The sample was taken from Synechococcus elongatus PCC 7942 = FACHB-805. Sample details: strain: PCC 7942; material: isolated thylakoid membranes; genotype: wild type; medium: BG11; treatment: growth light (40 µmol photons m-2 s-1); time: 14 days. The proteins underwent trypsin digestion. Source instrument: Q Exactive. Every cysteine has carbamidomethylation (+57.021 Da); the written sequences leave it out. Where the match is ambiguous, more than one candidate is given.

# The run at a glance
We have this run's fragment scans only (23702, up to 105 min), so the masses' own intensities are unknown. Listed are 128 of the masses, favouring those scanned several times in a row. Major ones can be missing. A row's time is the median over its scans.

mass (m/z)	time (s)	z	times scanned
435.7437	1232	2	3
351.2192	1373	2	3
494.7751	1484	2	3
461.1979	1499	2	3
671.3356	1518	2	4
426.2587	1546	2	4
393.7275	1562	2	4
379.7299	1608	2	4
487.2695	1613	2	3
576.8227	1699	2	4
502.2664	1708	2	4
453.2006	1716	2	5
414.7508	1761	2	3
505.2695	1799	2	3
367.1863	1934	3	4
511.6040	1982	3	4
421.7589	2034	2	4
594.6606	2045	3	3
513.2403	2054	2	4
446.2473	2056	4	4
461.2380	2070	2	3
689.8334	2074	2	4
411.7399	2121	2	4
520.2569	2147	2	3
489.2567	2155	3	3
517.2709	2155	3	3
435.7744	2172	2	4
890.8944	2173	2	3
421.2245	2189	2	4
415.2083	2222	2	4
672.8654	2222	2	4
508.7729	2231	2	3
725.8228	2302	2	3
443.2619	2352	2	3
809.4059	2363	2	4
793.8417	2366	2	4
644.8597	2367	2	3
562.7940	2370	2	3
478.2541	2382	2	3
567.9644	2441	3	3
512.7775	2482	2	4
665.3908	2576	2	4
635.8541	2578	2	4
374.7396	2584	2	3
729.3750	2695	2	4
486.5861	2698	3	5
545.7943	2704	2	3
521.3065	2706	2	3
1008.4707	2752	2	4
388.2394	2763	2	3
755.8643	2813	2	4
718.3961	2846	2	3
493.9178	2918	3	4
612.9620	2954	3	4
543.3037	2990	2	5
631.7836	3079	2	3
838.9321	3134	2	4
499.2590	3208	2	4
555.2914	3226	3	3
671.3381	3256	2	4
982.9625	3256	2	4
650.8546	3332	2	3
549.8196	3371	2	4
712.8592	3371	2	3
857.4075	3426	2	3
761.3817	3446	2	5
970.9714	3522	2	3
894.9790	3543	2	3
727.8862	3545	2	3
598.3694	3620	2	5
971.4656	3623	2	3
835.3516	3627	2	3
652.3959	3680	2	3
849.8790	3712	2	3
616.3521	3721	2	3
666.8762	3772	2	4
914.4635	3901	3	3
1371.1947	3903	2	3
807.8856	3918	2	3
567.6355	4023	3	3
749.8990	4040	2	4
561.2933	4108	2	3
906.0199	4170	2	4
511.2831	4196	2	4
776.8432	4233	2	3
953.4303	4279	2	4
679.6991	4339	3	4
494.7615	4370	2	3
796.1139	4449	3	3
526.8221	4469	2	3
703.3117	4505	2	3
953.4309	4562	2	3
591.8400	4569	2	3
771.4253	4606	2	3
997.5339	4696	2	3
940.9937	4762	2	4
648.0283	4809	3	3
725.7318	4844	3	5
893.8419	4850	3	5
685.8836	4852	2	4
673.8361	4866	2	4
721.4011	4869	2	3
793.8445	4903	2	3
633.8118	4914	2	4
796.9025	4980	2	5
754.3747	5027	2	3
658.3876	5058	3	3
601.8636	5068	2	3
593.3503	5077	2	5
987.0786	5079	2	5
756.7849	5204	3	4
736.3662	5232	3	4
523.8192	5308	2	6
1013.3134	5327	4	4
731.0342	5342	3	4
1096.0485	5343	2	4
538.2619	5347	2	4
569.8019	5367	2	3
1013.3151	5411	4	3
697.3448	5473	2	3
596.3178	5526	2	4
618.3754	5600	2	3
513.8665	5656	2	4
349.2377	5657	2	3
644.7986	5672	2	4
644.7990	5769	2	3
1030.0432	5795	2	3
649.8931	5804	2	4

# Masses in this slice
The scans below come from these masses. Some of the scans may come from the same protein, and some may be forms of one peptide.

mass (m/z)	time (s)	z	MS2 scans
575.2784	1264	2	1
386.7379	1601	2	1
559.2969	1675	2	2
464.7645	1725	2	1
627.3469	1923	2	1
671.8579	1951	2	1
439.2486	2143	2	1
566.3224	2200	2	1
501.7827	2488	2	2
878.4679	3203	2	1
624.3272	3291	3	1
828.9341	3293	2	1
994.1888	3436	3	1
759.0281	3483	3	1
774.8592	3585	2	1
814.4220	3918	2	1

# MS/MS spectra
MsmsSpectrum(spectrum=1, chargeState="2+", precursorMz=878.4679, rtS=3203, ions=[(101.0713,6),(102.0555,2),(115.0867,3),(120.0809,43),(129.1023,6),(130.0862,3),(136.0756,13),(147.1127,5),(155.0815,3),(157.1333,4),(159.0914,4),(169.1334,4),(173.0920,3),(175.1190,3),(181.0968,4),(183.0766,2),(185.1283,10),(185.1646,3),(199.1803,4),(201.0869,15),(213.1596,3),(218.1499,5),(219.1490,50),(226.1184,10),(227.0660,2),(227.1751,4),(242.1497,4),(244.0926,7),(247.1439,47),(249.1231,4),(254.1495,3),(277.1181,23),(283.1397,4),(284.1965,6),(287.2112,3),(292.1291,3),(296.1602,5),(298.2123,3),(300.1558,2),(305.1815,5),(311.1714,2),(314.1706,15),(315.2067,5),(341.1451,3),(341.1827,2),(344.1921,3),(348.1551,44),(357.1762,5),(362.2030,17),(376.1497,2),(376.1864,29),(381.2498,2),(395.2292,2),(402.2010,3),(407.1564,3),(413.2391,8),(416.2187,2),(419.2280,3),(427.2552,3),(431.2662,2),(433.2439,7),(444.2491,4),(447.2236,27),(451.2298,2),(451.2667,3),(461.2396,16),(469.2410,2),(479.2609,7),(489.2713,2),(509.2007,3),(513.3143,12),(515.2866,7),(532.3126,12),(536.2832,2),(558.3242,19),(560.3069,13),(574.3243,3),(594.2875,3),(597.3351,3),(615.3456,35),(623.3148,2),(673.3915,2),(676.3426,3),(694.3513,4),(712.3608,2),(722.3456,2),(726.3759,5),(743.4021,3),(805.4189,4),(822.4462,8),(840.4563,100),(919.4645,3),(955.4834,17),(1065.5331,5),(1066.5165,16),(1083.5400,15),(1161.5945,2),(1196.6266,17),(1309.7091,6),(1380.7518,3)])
Candidate: VFEALIQDPQGPVGSAK [99%]
From: Carboxysome assembly protein CcmM (ccmM, Q03513)
Peak labels:
147.1127  y1
218.1499  y2
305.1815  y3
362.2030  y4
558.3242  y6
615.3456  y7
743.4021  y8
840.4563  y9
955.4834  y10
1083.5400  y11
1196.6266  y12
1309.7091  y13
1380.7518  y14
247.1439  b2
376.1864  b3
447.2236  b4
560.3069  b5
673.3915  b6
129.1023  y1-H2O
130.0862  y1-NH3
344.1921  y4-H2O
444.2491  y5-NH3
597.3351  y7-H2O
726.3759  y8-NH3
822.4462  y9-H2O
469.2410  y10-H2O++
1065.5331  y11-H2O
1066.5165  y11-NH3
219.1490  a2
419.2280  a4
532.3126  a5
155.0815  internal-GP
157.1333  internal-AL-CO
173.0920  internal-EA-CO
183.0766  internal-EA-H2O
185.1283  internal-AL
199.1803  internal-LI-CO
201.0869  internal-EA
226.1184  internal-PQ
227.1751  internal-LI
242.1497  internal-IQ
244.0926  internal-QD
249.1231  internal-FE-CO
254.1495  internal-GPV
277.1181  internal-FE
283.1397  internal-PQG
296.1602  internal-EAL-H2O
298.2123  internal-ALI
311.1714  internal-GPVG
314.1706  internal-EAL
341.1451  internal-QDP
341.1827  internal-PVGS
348.1551  internal-FEA
357.1762  internal-IQD
427.2552  internal-EALI
461.2396  internal-FEAL
479.2609  internal-PQGPV
536.2832  internal-PQGPVG
101.0713  imm(Q)
102.0555  imm(E)
120.0809  imm(F)

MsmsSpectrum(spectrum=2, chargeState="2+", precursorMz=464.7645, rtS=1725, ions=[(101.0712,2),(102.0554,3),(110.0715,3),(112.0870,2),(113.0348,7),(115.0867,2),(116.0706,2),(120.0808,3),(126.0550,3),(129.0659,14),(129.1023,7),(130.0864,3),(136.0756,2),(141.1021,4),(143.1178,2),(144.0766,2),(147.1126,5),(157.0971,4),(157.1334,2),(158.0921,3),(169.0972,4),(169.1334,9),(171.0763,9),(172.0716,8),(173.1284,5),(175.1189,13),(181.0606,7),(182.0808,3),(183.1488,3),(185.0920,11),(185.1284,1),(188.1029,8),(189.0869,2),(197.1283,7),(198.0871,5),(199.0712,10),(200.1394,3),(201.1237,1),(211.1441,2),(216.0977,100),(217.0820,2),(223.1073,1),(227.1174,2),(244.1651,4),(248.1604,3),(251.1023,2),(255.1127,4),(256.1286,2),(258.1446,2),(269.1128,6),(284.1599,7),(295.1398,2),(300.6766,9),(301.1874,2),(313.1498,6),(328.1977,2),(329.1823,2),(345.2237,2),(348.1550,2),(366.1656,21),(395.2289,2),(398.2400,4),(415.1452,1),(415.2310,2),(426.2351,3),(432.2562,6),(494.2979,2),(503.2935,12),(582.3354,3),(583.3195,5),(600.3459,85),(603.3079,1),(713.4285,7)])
Candidate: QSLPALSGR [98%]
From: a variant or close relative of Carboxysome assembly protein CcmM (ccmM, Q03513)
Peak labels:
175.1189  y1
432.2562  y4
503.2935  y5
600.3459  y6
300.6766  y6++
713.4285  y7
216.0977  b2
329.1823  b3
426.2351  b4
158.0921  y1-NH3
415.2310  y4-NH3
582.3354  y6-H2O
583.3195  y6-NH3
198.0871  b2-H2O
199.0712  b2-NH3
101.0712  a1
188.1029  a2
301.1874  a3
398.2400  a4
141.1021  internal-PA-CO
157.1334  internal-AL-CO
169.0972  internal-PA
173.1284  internal-SL-CO
183.1488  internal-LP-CO
185.1284  internal-AL
201.1237  internal-SL
211.1441  internal-LP
258.1446  internal-LSG
112.0870  imm(R-NH3)

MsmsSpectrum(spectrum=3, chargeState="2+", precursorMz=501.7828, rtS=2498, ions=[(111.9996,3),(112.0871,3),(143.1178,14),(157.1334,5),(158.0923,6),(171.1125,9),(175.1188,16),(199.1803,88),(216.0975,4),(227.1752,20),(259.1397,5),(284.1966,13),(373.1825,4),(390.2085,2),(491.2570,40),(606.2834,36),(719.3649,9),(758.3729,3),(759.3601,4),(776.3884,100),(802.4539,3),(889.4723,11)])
Candidate: LLGIDTNTR [99%]
From: Carboxysome assembly protein CcmM (ccmM, Q03513)
Peak labels:
175.1188  y1
390.2085  y3
491.2570  y4
606.2834  y5
719.3649  y6
776.3884  y7
889.4723  y8
227.1752  b2
284.1966  b3
158.0923  y1-NH3
259.1397  y2-NH3
373.1825  y3-NH3
758.3729  y7-H2O
759.3601  y7-NH3
199.1803  a2
143.1178  internal-LG-CO
171.1125  internal-LG
216.0975  internal-TN
112.0871  imm(R-NH3)

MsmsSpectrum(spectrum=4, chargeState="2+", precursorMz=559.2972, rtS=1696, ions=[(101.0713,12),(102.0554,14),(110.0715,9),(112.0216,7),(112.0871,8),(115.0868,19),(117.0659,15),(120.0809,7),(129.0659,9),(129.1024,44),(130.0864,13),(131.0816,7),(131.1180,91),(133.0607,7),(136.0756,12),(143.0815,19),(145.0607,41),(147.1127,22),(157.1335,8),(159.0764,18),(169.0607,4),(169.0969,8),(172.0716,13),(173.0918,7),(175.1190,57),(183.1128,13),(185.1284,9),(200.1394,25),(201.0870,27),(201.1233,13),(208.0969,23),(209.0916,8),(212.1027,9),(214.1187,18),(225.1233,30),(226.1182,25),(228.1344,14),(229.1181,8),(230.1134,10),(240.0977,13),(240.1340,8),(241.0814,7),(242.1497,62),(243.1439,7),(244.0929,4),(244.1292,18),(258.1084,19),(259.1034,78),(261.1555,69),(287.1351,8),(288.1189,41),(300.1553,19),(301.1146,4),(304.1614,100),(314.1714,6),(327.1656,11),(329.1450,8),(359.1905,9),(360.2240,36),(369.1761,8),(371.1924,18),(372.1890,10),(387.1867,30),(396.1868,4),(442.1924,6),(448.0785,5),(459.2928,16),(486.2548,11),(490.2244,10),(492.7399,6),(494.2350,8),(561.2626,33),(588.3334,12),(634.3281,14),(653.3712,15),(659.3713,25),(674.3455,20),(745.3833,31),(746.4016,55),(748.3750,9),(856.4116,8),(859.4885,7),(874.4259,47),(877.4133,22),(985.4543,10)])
Candidate: SGNLSAEVVNK [99%]
From: Carboxysome assembly protein CcmM (ccmM, Q03513)
Peak labels:
147.1127  y1
261.1555  y2
360.2240  y3
459.2928  y4
588.3334  y5
659.3713  y6
746.4016  y7
859.4885  y8
145.0607  b2
259.1034  b3
372.1890  b4
129.1024  y1-H2O
130.0864  y1-NH3
243.1439  y2-H2O
244.1292  y2-NH3
442.1924  b5-NH3
117.0659  a2
288.1189  internal-SAE
300.1553  internal-AEV
387.1867  internal-SAEV
102.0554  imm(E)

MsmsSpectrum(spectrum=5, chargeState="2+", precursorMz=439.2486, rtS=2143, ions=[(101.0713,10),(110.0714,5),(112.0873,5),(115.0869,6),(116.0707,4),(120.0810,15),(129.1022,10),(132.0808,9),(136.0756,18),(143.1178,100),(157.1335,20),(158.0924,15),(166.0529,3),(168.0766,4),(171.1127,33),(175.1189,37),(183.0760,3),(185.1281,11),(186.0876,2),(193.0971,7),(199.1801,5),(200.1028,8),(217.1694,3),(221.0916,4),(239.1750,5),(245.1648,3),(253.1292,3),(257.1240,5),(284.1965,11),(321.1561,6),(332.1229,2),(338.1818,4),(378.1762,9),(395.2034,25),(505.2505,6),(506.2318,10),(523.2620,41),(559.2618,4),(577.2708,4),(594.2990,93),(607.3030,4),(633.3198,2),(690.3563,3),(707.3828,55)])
Candidate: GLLAQGYR [99%]
From: Carboxysome assembly protein CcmM (ccmM, Q03513)
Peak labels:
175.1189  y1
338.1818  y2
395.2034  y3
523.2620  y4
594.2990  y5
707.3828  y6
171.1127  b2
284.1965  b3
158.0924  y1-NH3
321.1561  y2-NH3
378.1762  y3-NH3
505.2505  y4-H2O
506.2318  y4-NH3
577.2708  y5-NH3
690.3563  y6-NH3
143.1178  a2
157.1335  internal-LA-CO
185.1281  internal-LA
186.0876  internal-QG
193.0971  internal-GY-CO
200.1028  internal-AQ
221.0916  internal-GY
257.1240  internal-AQG
101.0713  imm(Q)
112.0873  imm(R-NH3)
136.0756  imm(Y)

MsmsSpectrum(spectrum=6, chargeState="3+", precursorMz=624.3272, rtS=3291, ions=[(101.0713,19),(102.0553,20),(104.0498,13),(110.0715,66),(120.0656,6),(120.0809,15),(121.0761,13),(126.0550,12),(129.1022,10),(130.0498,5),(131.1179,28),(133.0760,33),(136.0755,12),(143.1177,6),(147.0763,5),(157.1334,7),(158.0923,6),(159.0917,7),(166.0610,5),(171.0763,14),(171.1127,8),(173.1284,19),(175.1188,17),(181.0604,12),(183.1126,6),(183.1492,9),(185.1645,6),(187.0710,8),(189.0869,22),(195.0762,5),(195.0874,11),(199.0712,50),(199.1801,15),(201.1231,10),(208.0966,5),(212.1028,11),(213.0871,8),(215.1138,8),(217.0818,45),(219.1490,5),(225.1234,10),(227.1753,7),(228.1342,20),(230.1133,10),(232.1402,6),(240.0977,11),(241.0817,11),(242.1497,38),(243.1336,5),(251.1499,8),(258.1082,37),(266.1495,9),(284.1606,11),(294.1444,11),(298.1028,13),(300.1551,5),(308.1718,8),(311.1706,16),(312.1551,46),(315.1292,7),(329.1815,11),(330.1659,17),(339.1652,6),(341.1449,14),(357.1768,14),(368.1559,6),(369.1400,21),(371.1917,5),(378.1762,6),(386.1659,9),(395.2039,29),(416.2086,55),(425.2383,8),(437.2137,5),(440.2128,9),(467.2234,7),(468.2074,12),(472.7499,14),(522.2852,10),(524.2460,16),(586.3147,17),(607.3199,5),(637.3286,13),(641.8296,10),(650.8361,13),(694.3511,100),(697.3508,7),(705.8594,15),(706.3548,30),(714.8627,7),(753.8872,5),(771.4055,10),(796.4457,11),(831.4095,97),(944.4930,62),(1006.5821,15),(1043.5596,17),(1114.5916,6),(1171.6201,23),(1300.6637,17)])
Candidate: ESILQEGAVIHGLEYGR [99%]
From: Carboxysome assembly protein CcmM (ccmM, Q03513)
Peak labels:
175.1188  y1
232.1402  y2
395.2039  y3
524.2460  y4
637.3286  y5
694.3511  y6
831.4095  y7
416.2086  y7++
944.4930  y8
472.7499  y8++
1043.5596  y9
522.2852  y9++
1114.5916  y10
1171.6201  y11
586.3147  y11++
1300.6637  y12
650.8361  y12++
714.8627  y13++
771.4055  y14++
217.0818  b2
330.1659  b3
158.0923  y1-NH3
215.1138  y2-NH3
378.1762  y3-NH3
339.1652  y6-NH3++
641.8296  y12-H2O++
705.8594  y13-H2O++
706.3548  y13-NH3++
199.0712  b2-H2O
312.1551  b3-H2O
425.2383  b4-H2O
102.0553  a1
189.0869  a2
143.1177  internal-AV-CO
171.1127  internal-AV
173.1284  internal-SI-CO
183.1126  internal-SI-H2O
187.0710  internal-EG
195.0874  internal-HG
199.1801  internal-IL-CO
201.1231  internal-SI
225.1234  internal-LE-H2O
227.1753  internal-IL
228.1342  internal-GAV
230.1133  internal-QE-CO
240.0977  internal-QE-H2O
242.1497  internal-LQ
243.1336  internal-LE
251.1499  internal-IH
258.1082  internal-QE
300.1551  internal-GLE
308.1718  internal-IHG
315.1292  internal-QEG
357.1768  internal-EGAV
371.1917  internal-LQE
386.1659  internal-QEGA
437.2137  internal-HGLE
101.0713  imm(Q)
110.0715  imm(H)
136.0755  imm(Y)

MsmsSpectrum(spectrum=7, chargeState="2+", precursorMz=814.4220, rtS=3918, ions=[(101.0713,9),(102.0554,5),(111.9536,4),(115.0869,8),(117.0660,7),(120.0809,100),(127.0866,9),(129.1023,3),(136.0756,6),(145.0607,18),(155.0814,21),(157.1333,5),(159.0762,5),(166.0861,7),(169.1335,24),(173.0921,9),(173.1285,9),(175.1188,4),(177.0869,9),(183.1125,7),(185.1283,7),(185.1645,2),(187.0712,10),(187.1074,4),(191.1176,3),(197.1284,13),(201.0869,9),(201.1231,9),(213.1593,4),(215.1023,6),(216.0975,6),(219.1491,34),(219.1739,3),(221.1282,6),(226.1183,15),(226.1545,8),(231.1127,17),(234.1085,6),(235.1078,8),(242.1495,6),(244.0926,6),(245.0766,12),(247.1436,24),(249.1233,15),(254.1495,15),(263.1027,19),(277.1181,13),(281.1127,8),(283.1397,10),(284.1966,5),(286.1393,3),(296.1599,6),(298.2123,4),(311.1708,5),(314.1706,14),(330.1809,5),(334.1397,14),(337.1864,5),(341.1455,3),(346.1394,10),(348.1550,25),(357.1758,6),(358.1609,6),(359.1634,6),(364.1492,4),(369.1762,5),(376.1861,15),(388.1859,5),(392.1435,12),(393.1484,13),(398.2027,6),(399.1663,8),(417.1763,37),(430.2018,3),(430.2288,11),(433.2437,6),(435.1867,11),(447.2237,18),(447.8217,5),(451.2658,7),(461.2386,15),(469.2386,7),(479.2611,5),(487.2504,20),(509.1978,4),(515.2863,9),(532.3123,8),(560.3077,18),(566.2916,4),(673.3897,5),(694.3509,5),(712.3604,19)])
Against scan 1, the neutral mass is about 128.09 Da lighter. Recurring here: that scan's b2, b3, b4, b5 and b6. Shifted by that mass: that scan's y3 to 177.0869 (y2 here), y4 to 234.1085 (y3 here), y6 to 430.2288 (y5 here), y7 to 487.2504 (y6 here), y9 to 712.3604 (y8 here).
Candidate: VFEALIQDPQGPVGSA [99%]
From: Carboxysome assembly protein CcmM (ccmM, Q03513)
Peak labels:
177.0869  y2
234.1085  y3
430.2288  y5
487.2504  y6
712.3604  y8
247.1436  b2
376.1861  b3
447.2237  b4
560.3077  b5
673.3897  b6
159.0762  y2-H2O
216.0975  y3-H2O
469.2386  y6-H2O
694.3509  y8-H2O
219.1491  a2
532.3123  a5
254.1495  internal-GPV
283.1397  internal-PQG
296.1599  internal-EAL-H2O
298.2123  internal-ALI
311.1708  internal-GPVG
314.1706  internal-EAL
341.1455  internal-QDP
348.1550  internal-FEA
357.1758  internal-IQD
461.2386  internal-FEAL
479.2611  internal-PQGPV
101.0713  imm(Q)
102.0554  imm(E)
120.0809  imm(F)

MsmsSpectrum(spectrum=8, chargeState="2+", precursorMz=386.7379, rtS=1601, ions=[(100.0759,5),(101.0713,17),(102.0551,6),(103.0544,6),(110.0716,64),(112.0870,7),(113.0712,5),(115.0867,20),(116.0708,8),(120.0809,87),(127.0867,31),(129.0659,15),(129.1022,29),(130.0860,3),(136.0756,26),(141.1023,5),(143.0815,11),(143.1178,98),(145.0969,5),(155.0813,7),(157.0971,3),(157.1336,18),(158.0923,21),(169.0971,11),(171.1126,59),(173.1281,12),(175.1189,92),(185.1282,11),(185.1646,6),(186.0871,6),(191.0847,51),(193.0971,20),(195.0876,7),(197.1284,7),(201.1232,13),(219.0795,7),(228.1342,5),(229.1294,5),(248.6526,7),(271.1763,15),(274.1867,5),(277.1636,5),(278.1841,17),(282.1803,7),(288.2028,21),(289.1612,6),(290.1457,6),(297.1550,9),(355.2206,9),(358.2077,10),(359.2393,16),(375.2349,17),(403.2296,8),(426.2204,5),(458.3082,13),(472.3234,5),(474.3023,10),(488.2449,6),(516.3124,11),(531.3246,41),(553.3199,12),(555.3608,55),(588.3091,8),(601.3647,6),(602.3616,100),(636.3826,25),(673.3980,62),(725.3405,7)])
Candidate: VAAGVSIR [99%]
From: Carboxysome assembly protein CcmM (ccmM, Q03513)
Peak labels:
175.1189  y1
288.2028  y2
375.2349  y3
474.3023  y4
531.3246  y5
602.3616  y6
673.3980  y7
171.1126  b2
158.0923  y1-NH3
271.1763  y2-NH3
358.2077  y3-NH3
143.1178  a2
101.0713  internal-AG-CO
115.0867  internal-AA-CO
129.0659  internal-AG
129.1022  internal-GV-CO
143.0815  internal-AA
157.0971  internal-GV
173.1281  internal-SI-CO
201.1232  internal-SI
228.1342  internal-AGV
112.0870  imm(R-NH3)

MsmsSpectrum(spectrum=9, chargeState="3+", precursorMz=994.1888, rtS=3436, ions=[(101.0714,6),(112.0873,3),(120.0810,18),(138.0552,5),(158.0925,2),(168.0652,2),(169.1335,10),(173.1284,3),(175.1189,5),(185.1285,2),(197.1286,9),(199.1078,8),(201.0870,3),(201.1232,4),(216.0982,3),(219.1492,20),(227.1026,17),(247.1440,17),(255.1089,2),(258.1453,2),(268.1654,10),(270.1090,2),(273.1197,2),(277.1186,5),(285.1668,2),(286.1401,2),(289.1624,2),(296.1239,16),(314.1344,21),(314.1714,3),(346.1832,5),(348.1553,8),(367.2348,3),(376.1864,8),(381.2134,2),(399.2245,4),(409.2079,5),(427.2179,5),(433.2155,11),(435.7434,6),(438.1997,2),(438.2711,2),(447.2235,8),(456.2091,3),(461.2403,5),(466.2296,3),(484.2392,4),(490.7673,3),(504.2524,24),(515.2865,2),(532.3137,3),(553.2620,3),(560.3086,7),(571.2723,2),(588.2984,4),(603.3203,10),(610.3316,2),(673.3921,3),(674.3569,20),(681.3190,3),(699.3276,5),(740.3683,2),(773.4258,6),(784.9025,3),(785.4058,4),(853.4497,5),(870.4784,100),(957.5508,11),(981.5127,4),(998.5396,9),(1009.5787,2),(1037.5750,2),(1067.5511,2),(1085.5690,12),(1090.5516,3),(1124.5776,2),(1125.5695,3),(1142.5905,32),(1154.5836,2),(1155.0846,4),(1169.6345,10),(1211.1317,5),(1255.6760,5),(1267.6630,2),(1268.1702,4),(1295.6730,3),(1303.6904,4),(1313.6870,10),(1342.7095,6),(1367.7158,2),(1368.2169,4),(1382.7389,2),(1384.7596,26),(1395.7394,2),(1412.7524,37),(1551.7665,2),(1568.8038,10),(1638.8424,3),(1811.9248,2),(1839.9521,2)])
Candidate: VFEALIQRPDGSVPESLGSQPVAVASGGGR [99%]
From: Carboxysome assembly protein CcmM (ccmM, Q03513)
Peak labels:
175.1189  y1
289.1624  y3
346.1832  y4
433.2155  y5
504.2524  y6
603.3203  y7
674.3569  y8
773.4258  y9
870.4784  y10
435.7434  y10++
998.5396  y11
1085.5690  y12
1142.5905  y13
1255.6760  y14
1342.7095  y15
1568.8038  y17
784.9025  y17++
1811.9248  y20
1090.5516  y23++
1154.5836  y24++
1211.1317  y25++
1267.6630  y26++
1367.7158  y28++
247.1440  b2
376.1864  b3
447.2235  b4
560.3086  b5
673.3921  b6
957.5508  b8
1169.6345  b10
1313.6870  b12
1412.7524  b13
1638.8424  b15
158.0925  y1-NH3
853.4497  y10-NH3
981.5127  y11-NH3
490.7673  y11-H2O++
1067.5511  y12-H2O
1124.5776  y13-H2O
1125.5695  y13-NH3
1551.7665  y17-NH3
1037.5750  b9-NH3
1295.6730  b12-H2O
219.1492  a2
532.3137  a5
1384.7596  a13
169.1335  internal-VP-CO
173.1284  internal-SL-CO
185.1285  internal-AL
197.1286  internal-VP
199.1078  internal-PE-CO
201.0870  internal-EA
201.1232  internal-SL
216.0982  internal-SQ
227.1026  internal-PE
255.1089  internal-GSQ-H2O
258.1453  internal-SLG
268.1654  internal-PVA
270.1090  internal-PDG
273.1197  internal-GSQ
277.1186  internal-FE
285.1668  internal-QR
296.1239  internal-PES-H2O
314.1344  internal-PES
314.1714  internal-EAL
348.1553  internal-FEA
367.2348  internal-PVAV
427.2179  internal-PESL
438.2711  internal-PVAVA
456.2091  internal-PDGSV
461.2403  internal-FEAL
484.2392  internal-PESLG
553.2620  internal-PDGSVP
571.2723  internal-PESLGS
101.0714  imm(Q)
112.0873  imm(R-NH3)
120.0810  imm(F)
785.4058  y17++ 13C
1155.0846  y24++ 13C
1268.1702  y26++ 13C
1368.2169  y28++ 13C

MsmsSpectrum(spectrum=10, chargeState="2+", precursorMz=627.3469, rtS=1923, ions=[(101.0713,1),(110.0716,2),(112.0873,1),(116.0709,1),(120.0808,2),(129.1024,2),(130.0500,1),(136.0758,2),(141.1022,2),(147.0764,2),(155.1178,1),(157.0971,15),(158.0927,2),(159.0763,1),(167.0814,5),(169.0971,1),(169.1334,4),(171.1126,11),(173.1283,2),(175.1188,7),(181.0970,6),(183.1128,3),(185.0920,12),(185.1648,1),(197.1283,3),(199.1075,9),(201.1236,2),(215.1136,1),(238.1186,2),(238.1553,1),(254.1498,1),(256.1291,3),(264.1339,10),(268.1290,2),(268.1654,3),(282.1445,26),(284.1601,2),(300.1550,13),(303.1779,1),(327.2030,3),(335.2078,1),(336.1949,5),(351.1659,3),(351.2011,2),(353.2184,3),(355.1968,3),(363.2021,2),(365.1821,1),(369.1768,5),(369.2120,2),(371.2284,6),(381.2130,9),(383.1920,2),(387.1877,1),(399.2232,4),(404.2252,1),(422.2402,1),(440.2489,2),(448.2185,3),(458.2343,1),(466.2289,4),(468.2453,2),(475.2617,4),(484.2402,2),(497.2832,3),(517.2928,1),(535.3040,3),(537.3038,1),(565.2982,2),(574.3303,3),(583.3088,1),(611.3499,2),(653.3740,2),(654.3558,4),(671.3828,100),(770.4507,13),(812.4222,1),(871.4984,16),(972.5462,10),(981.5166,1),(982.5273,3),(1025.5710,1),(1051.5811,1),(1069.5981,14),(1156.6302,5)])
Candidate: PSPTTVPVATAGR [99%]
From: Carboxysome assembly protein CcmM (ccmM, Q03513)
Peak labels:
175.1188  y1
303.1779  y3
404.2252  y4
475.2617  y5
574.3303  y6
671.3828  y7
336.1949  y7++
770.4507  y8
871.4984  y9
972.5462  y10
1069.5981  y11
535.3040  y11++
1156.6302  y12
185.0920  b2
282.1445  b3
383.1920  b4
484.2402  b5
583.3088  b6
158.0927  y1-NH3
215.1136  y2-NH3
458.2343  y5-NH3
653.3740  y7-H2O
654.3558  y7-NH3
1051.5811  y11-H2O
167.0814  b2-H2O
264.1339  b3-H2O
365.1821  b4-H2O
466.2289  b5-H2O
565.2982  b6-H2O
157.0971  a2
254.1498  a3
355.1968  a4
169.1334  internal-VP-CO
171.1126  internal-VA
173.1283  internal-TV-CO
181.0970  internal-PT-H2O
183.1128  internal-TV-H2O
197.1283  internal-VP
199.1075  internal-PT
201.1236  internal-TV
268.1654  internal-PVA
300.1550  internal-PTT
369.2120  internal-PVAT
387.1877  internal-SPTT
399.2232  internal-PTTV
440.2489  internal-PVATA
112.0873  imm(R-NH3)

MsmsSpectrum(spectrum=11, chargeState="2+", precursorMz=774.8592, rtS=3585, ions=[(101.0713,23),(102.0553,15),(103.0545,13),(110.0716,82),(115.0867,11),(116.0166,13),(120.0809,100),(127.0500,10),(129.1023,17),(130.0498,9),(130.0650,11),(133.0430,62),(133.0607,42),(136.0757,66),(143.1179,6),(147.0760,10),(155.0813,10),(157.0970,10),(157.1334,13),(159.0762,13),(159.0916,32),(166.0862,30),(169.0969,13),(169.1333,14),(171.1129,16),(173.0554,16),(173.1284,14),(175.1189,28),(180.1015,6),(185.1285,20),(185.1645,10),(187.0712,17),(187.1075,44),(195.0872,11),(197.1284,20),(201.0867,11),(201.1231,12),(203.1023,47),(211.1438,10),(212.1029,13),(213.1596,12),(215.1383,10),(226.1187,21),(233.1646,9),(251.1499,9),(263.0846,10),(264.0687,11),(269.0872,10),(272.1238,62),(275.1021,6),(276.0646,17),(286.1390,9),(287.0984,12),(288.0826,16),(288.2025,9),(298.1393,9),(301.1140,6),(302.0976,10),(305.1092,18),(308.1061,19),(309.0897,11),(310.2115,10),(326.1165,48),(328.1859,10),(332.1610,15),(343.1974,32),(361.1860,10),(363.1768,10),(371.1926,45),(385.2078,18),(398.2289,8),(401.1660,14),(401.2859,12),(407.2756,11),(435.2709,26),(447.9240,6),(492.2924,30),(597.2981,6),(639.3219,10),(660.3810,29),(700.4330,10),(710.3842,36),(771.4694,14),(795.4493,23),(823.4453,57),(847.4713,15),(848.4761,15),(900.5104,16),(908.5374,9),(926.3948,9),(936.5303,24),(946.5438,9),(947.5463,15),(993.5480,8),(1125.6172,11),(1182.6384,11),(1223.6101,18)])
Candidate: ALIHGPAYLGDDCF [99%]
From: Carboxysome assembly protein CcmM (ccmM, Q03513)
Peak labels:
166.0862  y1
326.1165  y2
185.1285  b2
435.2709  b4
492.2924  b5
660.3810  b7
823.4453  b8
936.5303  b9
993.5480  b10
1223.6101  b12
308.1061  y2-H2O
157.1334  a2
407.2756  a4
795.4493  a8
908.5374  a9
226.1187  internal-GPA
286.1390  internal-LGD
288.0826  internal-GDD
332.1610  internal-PAY
363.1768  internal-HGPA
401.1660  internal-LGDD
110.0716  imm(H)
120.0809  imm(F)
133.0430  imm(C(cam))
136.0757  imm(Y)

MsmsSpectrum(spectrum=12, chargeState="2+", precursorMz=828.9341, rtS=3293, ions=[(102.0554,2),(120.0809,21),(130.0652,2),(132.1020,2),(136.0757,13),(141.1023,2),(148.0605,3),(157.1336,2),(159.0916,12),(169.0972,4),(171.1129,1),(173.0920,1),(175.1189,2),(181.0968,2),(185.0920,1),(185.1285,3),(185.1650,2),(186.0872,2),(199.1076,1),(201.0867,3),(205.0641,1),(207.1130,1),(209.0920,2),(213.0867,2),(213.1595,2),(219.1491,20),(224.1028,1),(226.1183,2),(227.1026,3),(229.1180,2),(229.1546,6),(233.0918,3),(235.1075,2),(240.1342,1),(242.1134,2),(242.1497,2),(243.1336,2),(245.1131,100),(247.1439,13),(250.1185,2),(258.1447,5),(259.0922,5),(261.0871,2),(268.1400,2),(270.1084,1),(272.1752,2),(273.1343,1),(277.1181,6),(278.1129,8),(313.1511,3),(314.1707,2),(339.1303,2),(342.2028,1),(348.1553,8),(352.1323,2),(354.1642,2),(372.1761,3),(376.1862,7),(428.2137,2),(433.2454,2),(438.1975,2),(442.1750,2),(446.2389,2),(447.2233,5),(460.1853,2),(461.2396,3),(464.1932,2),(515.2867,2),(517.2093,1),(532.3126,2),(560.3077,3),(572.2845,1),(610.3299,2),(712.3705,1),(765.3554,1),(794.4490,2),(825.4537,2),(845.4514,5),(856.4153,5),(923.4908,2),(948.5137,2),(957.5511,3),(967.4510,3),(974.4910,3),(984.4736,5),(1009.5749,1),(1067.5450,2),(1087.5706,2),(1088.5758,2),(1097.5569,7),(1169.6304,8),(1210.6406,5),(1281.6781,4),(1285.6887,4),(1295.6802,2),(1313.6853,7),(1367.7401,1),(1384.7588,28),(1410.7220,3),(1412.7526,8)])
Against scan 9, this peptide measures about 1323.69 Da lighter. Recurring here: that scan's b2, b3, b4, b5, b8, b10, b12 and b13. Moved by the same mass: that scan's y17 to 245.1131 (y2 here).
Candidate: VFEALIQRPDGSVPE [99%]
From: Carboxysome assembly protein CcmM (ccmM, Q03513)
Peak labels:
148.0605  y1
245.1131  y2
856.4153  y8
984.4736  y9
1097.5569  y10
1210.6406  y11
1281.6781  y12
1410.7220  y13
247.1439  b2
376.1862  b3
447.2233  b4
560.3077  b5
957.5511  b8
1169.6304  b10
1313.6853  b12
1412.7526  b13
227.1026  y2-H2O
967.4510  y9-NH3
1295.6802  b12-H2O
219.1491  a2
532.3126  a5
1285.6887  a12
1384.7588  a13
157.1336  internal-AL-CO
173.0920  internal-EA-CO
185.0920  internal-PD-CO
185.1285  internal-AL
201.0867  internal-EA
213.0867  internal-PD
242.1497  internal-IQ
270.1084  internal-PDG
277.1181  internal-FE
314.1707  internal-EAL
348.1553  internal-FEA
461.2396  internal-FEAL
102.0554  imm(E)
120.0809  imm(F)

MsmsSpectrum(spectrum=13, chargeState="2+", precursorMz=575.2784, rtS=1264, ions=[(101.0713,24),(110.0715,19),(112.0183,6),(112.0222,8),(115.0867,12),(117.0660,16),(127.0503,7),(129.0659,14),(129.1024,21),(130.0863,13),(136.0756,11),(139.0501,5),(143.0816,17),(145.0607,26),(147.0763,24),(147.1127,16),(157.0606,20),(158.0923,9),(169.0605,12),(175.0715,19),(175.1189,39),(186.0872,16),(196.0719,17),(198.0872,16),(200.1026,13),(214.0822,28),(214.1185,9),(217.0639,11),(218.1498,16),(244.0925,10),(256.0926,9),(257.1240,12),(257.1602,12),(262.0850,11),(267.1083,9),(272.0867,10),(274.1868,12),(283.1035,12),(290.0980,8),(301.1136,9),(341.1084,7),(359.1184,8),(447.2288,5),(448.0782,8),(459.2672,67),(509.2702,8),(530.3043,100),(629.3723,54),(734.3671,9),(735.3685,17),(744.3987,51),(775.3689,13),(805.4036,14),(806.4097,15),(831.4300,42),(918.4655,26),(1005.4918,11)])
Candidate: GSSSSDVAGQVR [99%]
From: Carboxysome assembly protein CcmM (ccmM, Q03513)
Peak labels:
175.1189  y1
274.1868  y2
459.2672  y4
530.3043  y5
629.3723  y6
744.3987  y7
831.4300  y8
918.4655  y9
1005.4918  y10
145.0607  b2
158.0923  y1-NH3
257.1602  y2-NH3
127.0503  b2-H2O
214.0822  b3-H2O
301.1136  b4-H2O
117.0660  a2
129.0659  internal-AG
147.0763  internal-SS-CO
157.0606  internal-SS-H2O
175.0715  internal-SS
186.0872  internal-GQ
257.1240  internal-AGQ
272.0867  internal-SSD-H2O
290.0980  internal-SSD
101.0713  imm(Q)

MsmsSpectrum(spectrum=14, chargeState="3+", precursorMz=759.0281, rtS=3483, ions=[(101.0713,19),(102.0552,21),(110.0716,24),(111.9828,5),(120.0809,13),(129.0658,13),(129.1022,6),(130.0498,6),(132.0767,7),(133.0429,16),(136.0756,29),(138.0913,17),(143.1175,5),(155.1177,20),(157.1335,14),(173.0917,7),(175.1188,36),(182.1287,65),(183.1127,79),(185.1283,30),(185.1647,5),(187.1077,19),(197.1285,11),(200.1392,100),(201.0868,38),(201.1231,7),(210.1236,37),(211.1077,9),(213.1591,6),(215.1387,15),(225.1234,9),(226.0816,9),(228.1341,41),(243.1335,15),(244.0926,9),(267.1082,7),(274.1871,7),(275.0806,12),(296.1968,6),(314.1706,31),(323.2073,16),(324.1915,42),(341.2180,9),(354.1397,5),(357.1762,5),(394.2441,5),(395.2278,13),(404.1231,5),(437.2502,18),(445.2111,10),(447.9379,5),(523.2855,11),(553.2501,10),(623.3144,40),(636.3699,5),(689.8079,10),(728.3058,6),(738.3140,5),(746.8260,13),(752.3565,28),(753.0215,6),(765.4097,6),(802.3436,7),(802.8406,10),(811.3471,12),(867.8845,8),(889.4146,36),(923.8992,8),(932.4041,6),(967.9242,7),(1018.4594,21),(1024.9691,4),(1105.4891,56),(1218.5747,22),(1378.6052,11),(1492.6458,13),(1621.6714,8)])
Candidate: QVLAELENCLSEHEGEYVR [99%]
From: Carboxysome assembly protein CcmM (ccmM, Q03513)
Peak labels:
175.1188  y1
274.1871  y2
437.2502  y3
623.3144  y5
752.3565  y6
889.4146  y7
445.2111  y7++
1018.4594  y8
1105.4891  y9
553.2501  y9++
1218.5747  y10
1378.6052  y11
689.8079  y11++
1492.6458  y12
746.8260  y12++
811.3471  y13++
867.8845  y14++
932.4041  y15++
967.9242  y16++
228.1341  b2
341.2180  b3
738.3140  y12-NH3++
802.3436  y13-H2O++
802.8406  y13-NH3++
923.8992  y15-NH3++
210.1236  b2-H2O
211.1077  b2-NH3
323.2073  b3-H2O
324.1915  b3-NH3
394.2441  b4-H2O
395.2278  b4-NH3
523.2855  b5-H2O
636.3699  b6-H2O
765.4097  b7-H2O
101.0713  a1
200.1392  a2
753.0215  precursor-H2O+++
157.1335  internal-LA-CO
173.0917  internal-AE-CO
183.1127  internal-LS-H2O
185.1283  internal-LA
185.1647  internal-VL-CO
201.0868  internal-AE
201.1231  internal-LS
213.1591  internal-VL
215.1387  internal-EL-CO
225.1234  internal-EL-H2O
226.0816  internal-EN-H2O
243.1335  internal-EL
244.0926  internal-EN
267.1082  internal-EH
275.0806  internal-NC
314.1706  internal-LAE
354.1397  internal-SEH
357.1762  internal-LEN
404.1231  internal-ENC
102.0552  imm(E)
110.0716  imm(H)
133.0429  imm(C(cam))
136.0756  imm(Y)

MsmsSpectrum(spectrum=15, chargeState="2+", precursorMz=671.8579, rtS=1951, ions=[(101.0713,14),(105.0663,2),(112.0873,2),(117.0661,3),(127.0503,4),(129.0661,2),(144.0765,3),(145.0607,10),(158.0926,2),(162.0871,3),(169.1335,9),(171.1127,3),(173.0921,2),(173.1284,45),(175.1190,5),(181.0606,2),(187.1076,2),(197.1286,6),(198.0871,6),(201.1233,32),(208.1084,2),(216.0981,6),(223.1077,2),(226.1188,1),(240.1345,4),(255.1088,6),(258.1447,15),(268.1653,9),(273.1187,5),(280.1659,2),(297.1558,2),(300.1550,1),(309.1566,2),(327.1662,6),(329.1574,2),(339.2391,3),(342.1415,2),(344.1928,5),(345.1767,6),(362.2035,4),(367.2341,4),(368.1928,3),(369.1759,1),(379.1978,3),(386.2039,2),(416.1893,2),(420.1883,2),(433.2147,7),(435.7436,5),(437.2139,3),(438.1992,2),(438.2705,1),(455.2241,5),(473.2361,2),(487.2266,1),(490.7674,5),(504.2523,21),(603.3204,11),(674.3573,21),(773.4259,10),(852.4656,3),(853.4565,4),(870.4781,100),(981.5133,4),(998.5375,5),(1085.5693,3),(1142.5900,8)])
Relative to scan 9, the neutral mass is about 1637.84 Da lighter. The peaks in common include scan 9's y7, y8, y9, y10, y10++, y11, y12 and y13.
Candidate: SLGSQPVAVASGGGR [99%]
From: Carboxysome assembly protein CcmM (ccmM, Q03513)
Peak labels:
175.1190  y1
433.2147  y5
504.2523  y6
603.3204  y7
674.3573  y8
773.4259  y9
870.4781  y10
435.7436  y10++
998.5375  y11
1085.5693  y12
1142.5900  y13
201.1233  b2
258.1447  b3
345.1767  b4
473.2361  b5
158.0926  y1-NH3
329.1574  y4-NH3
416.1893  y5-NH3
487.2266  y6-NH3
852.4656  y10-H2O
853.4565  y10-NH3
981.5133  y11-NH3
490.7674  y11-H2O++
240.1345  b3-H2O
327.1662  b4-H2O
455.2241  b5-H2O
173.1284  a2
117.0661  internal-GS-CO
127.0503  internal-GS-H2O
145.0607  internal-GS
169.1335  internal-PV-CO
171.1127  internal-LG
197.1286  internal-PV
198.0871  internal-SQ-H2O
216.0981  internal-SQ
226.1188  internal-QP
255.1088  internal-GSQ-H2O
268.1653  internal-PVA
273.1187  internal-GSQ
367.2341  internal-PVAV
386.2039  internal-LGSQ
438.2705  internal-PVAVA
101.0713  imm(Q)
112.0873  imm(R-NH3)

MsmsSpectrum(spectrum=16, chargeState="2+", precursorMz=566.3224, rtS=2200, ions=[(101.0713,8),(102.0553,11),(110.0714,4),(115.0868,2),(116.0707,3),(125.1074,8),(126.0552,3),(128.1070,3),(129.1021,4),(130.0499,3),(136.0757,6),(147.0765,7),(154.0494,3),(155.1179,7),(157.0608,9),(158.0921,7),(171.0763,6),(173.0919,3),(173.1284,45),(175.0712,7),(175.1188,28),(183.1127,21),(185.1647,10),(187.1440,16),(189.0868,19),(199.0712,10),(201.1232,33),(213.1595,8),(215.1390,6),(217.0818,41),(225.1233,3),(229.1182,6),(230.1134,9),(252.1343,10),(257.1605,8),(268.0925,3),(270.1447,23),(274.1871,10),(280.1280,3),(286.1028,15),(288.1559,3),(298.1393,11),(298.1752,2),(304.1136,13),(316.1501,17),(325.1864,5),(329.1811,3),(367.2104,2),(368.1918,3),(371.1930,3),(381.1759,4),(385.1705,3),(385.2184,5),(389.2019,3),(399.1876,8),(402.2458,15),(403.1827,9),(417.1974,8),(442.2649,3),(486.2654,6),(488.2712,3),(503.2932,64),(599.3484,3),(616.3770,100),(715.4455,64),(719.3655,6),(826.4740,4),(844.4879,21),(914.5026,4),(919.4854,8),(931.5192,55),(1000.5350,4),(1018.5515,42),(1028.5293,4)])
Candidate: LSSEVITQVR [99%]
From: Carboxysome assembly protein CcmM (ccmM, Q03513)
Peak labels:
175.1188  y1
274.1871  y2
402.2458  y3
503.2932  y4
616.3770  y5
715.4455  y6
844.4879  y7
931.5192  y8
1018.5515  y9
201.1232  b2
288.1559  b3
417.1974  b4
158.0921  y1-NH3
257.1605  y2-NH3
385.2184  y3-NH3
486.2654  y4-NH3
599.3484  y5-NH3
826.4740  y7-H2O
1000.5350  y9-H2O
183.1127  b2-H2O
270.1447  b3-H2O
399.1876  b4-H2O
173.1284  a2
389.2019  a4
147.0765  internal-SS-CO
157.0608  internal-SS-H2O
175.0712  internal-SS
185.1647  internal-VI-CO
187.1440  internal-IT-CO
189.0868  internal-SE-CO
199.0712  internal-SE-H2O
213.1595  internal-VI
215.1390  internal-IT
217.0818  internal-SE
229.1182  internal-EV
230.1134  internal-TQ
286.1028  internal-SSE-H2O
298.1393  internal-SEV-H2O
304.1136  internal-SSE
316.1501  internal-SEV
329.1811  internal-TQV
403.1827  internal-SSEV
442.2649  internal-VITQ
101.0713  imm(Q)
102.0553  imm(E)

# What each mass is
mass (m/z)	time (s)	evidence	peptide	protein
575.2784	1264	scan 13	GSSSSDVAGQVR	ccmM
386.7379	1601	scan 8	VAAGVSIR	ccmM
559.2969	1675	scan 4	SGNLSAEVVNK	ccmM
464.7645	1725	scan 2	QSLPALSGR	a variant or close relative of ccmM
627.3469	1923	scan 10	PSPTTVPVATAGR	ccmM
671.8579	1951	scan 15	SLGSQPVAVASGGGR	ccmM
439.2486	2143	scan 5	GLLAQGYR	ccmM
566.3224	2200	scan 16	LSSEVITQVR	ccmM
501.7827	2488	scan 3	LLGIDTNTR	ccmM
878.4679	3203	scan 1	VFEALIQDPQGPVGSAK	ccmM
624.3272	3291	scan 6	ESILQEGAVIHGLEYGR	ccmM
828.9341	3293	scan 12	VFEALIQRPDGSVPE	ccmM
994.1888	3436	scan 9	VFEALIQRPDGSVPESLGSQPVAVASGGGR	ccmM
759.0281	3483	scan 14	QVLAELENCLSEHEGEYVR	ccmM
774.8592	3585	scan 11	ALIHGPAYLGDDCF	ccmM
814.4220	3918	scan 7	VFEALIQDPQGPVGSA	ccmM

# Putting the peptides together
- Scans 1, 2, 3, 4, 5, 6, 7, 8, 9, 10, 11, 12, 13, 14, 15 and 16: 16 peptides of Carboxysome assembly protein CcmM (ccmM, Q03513) or of its close relatives.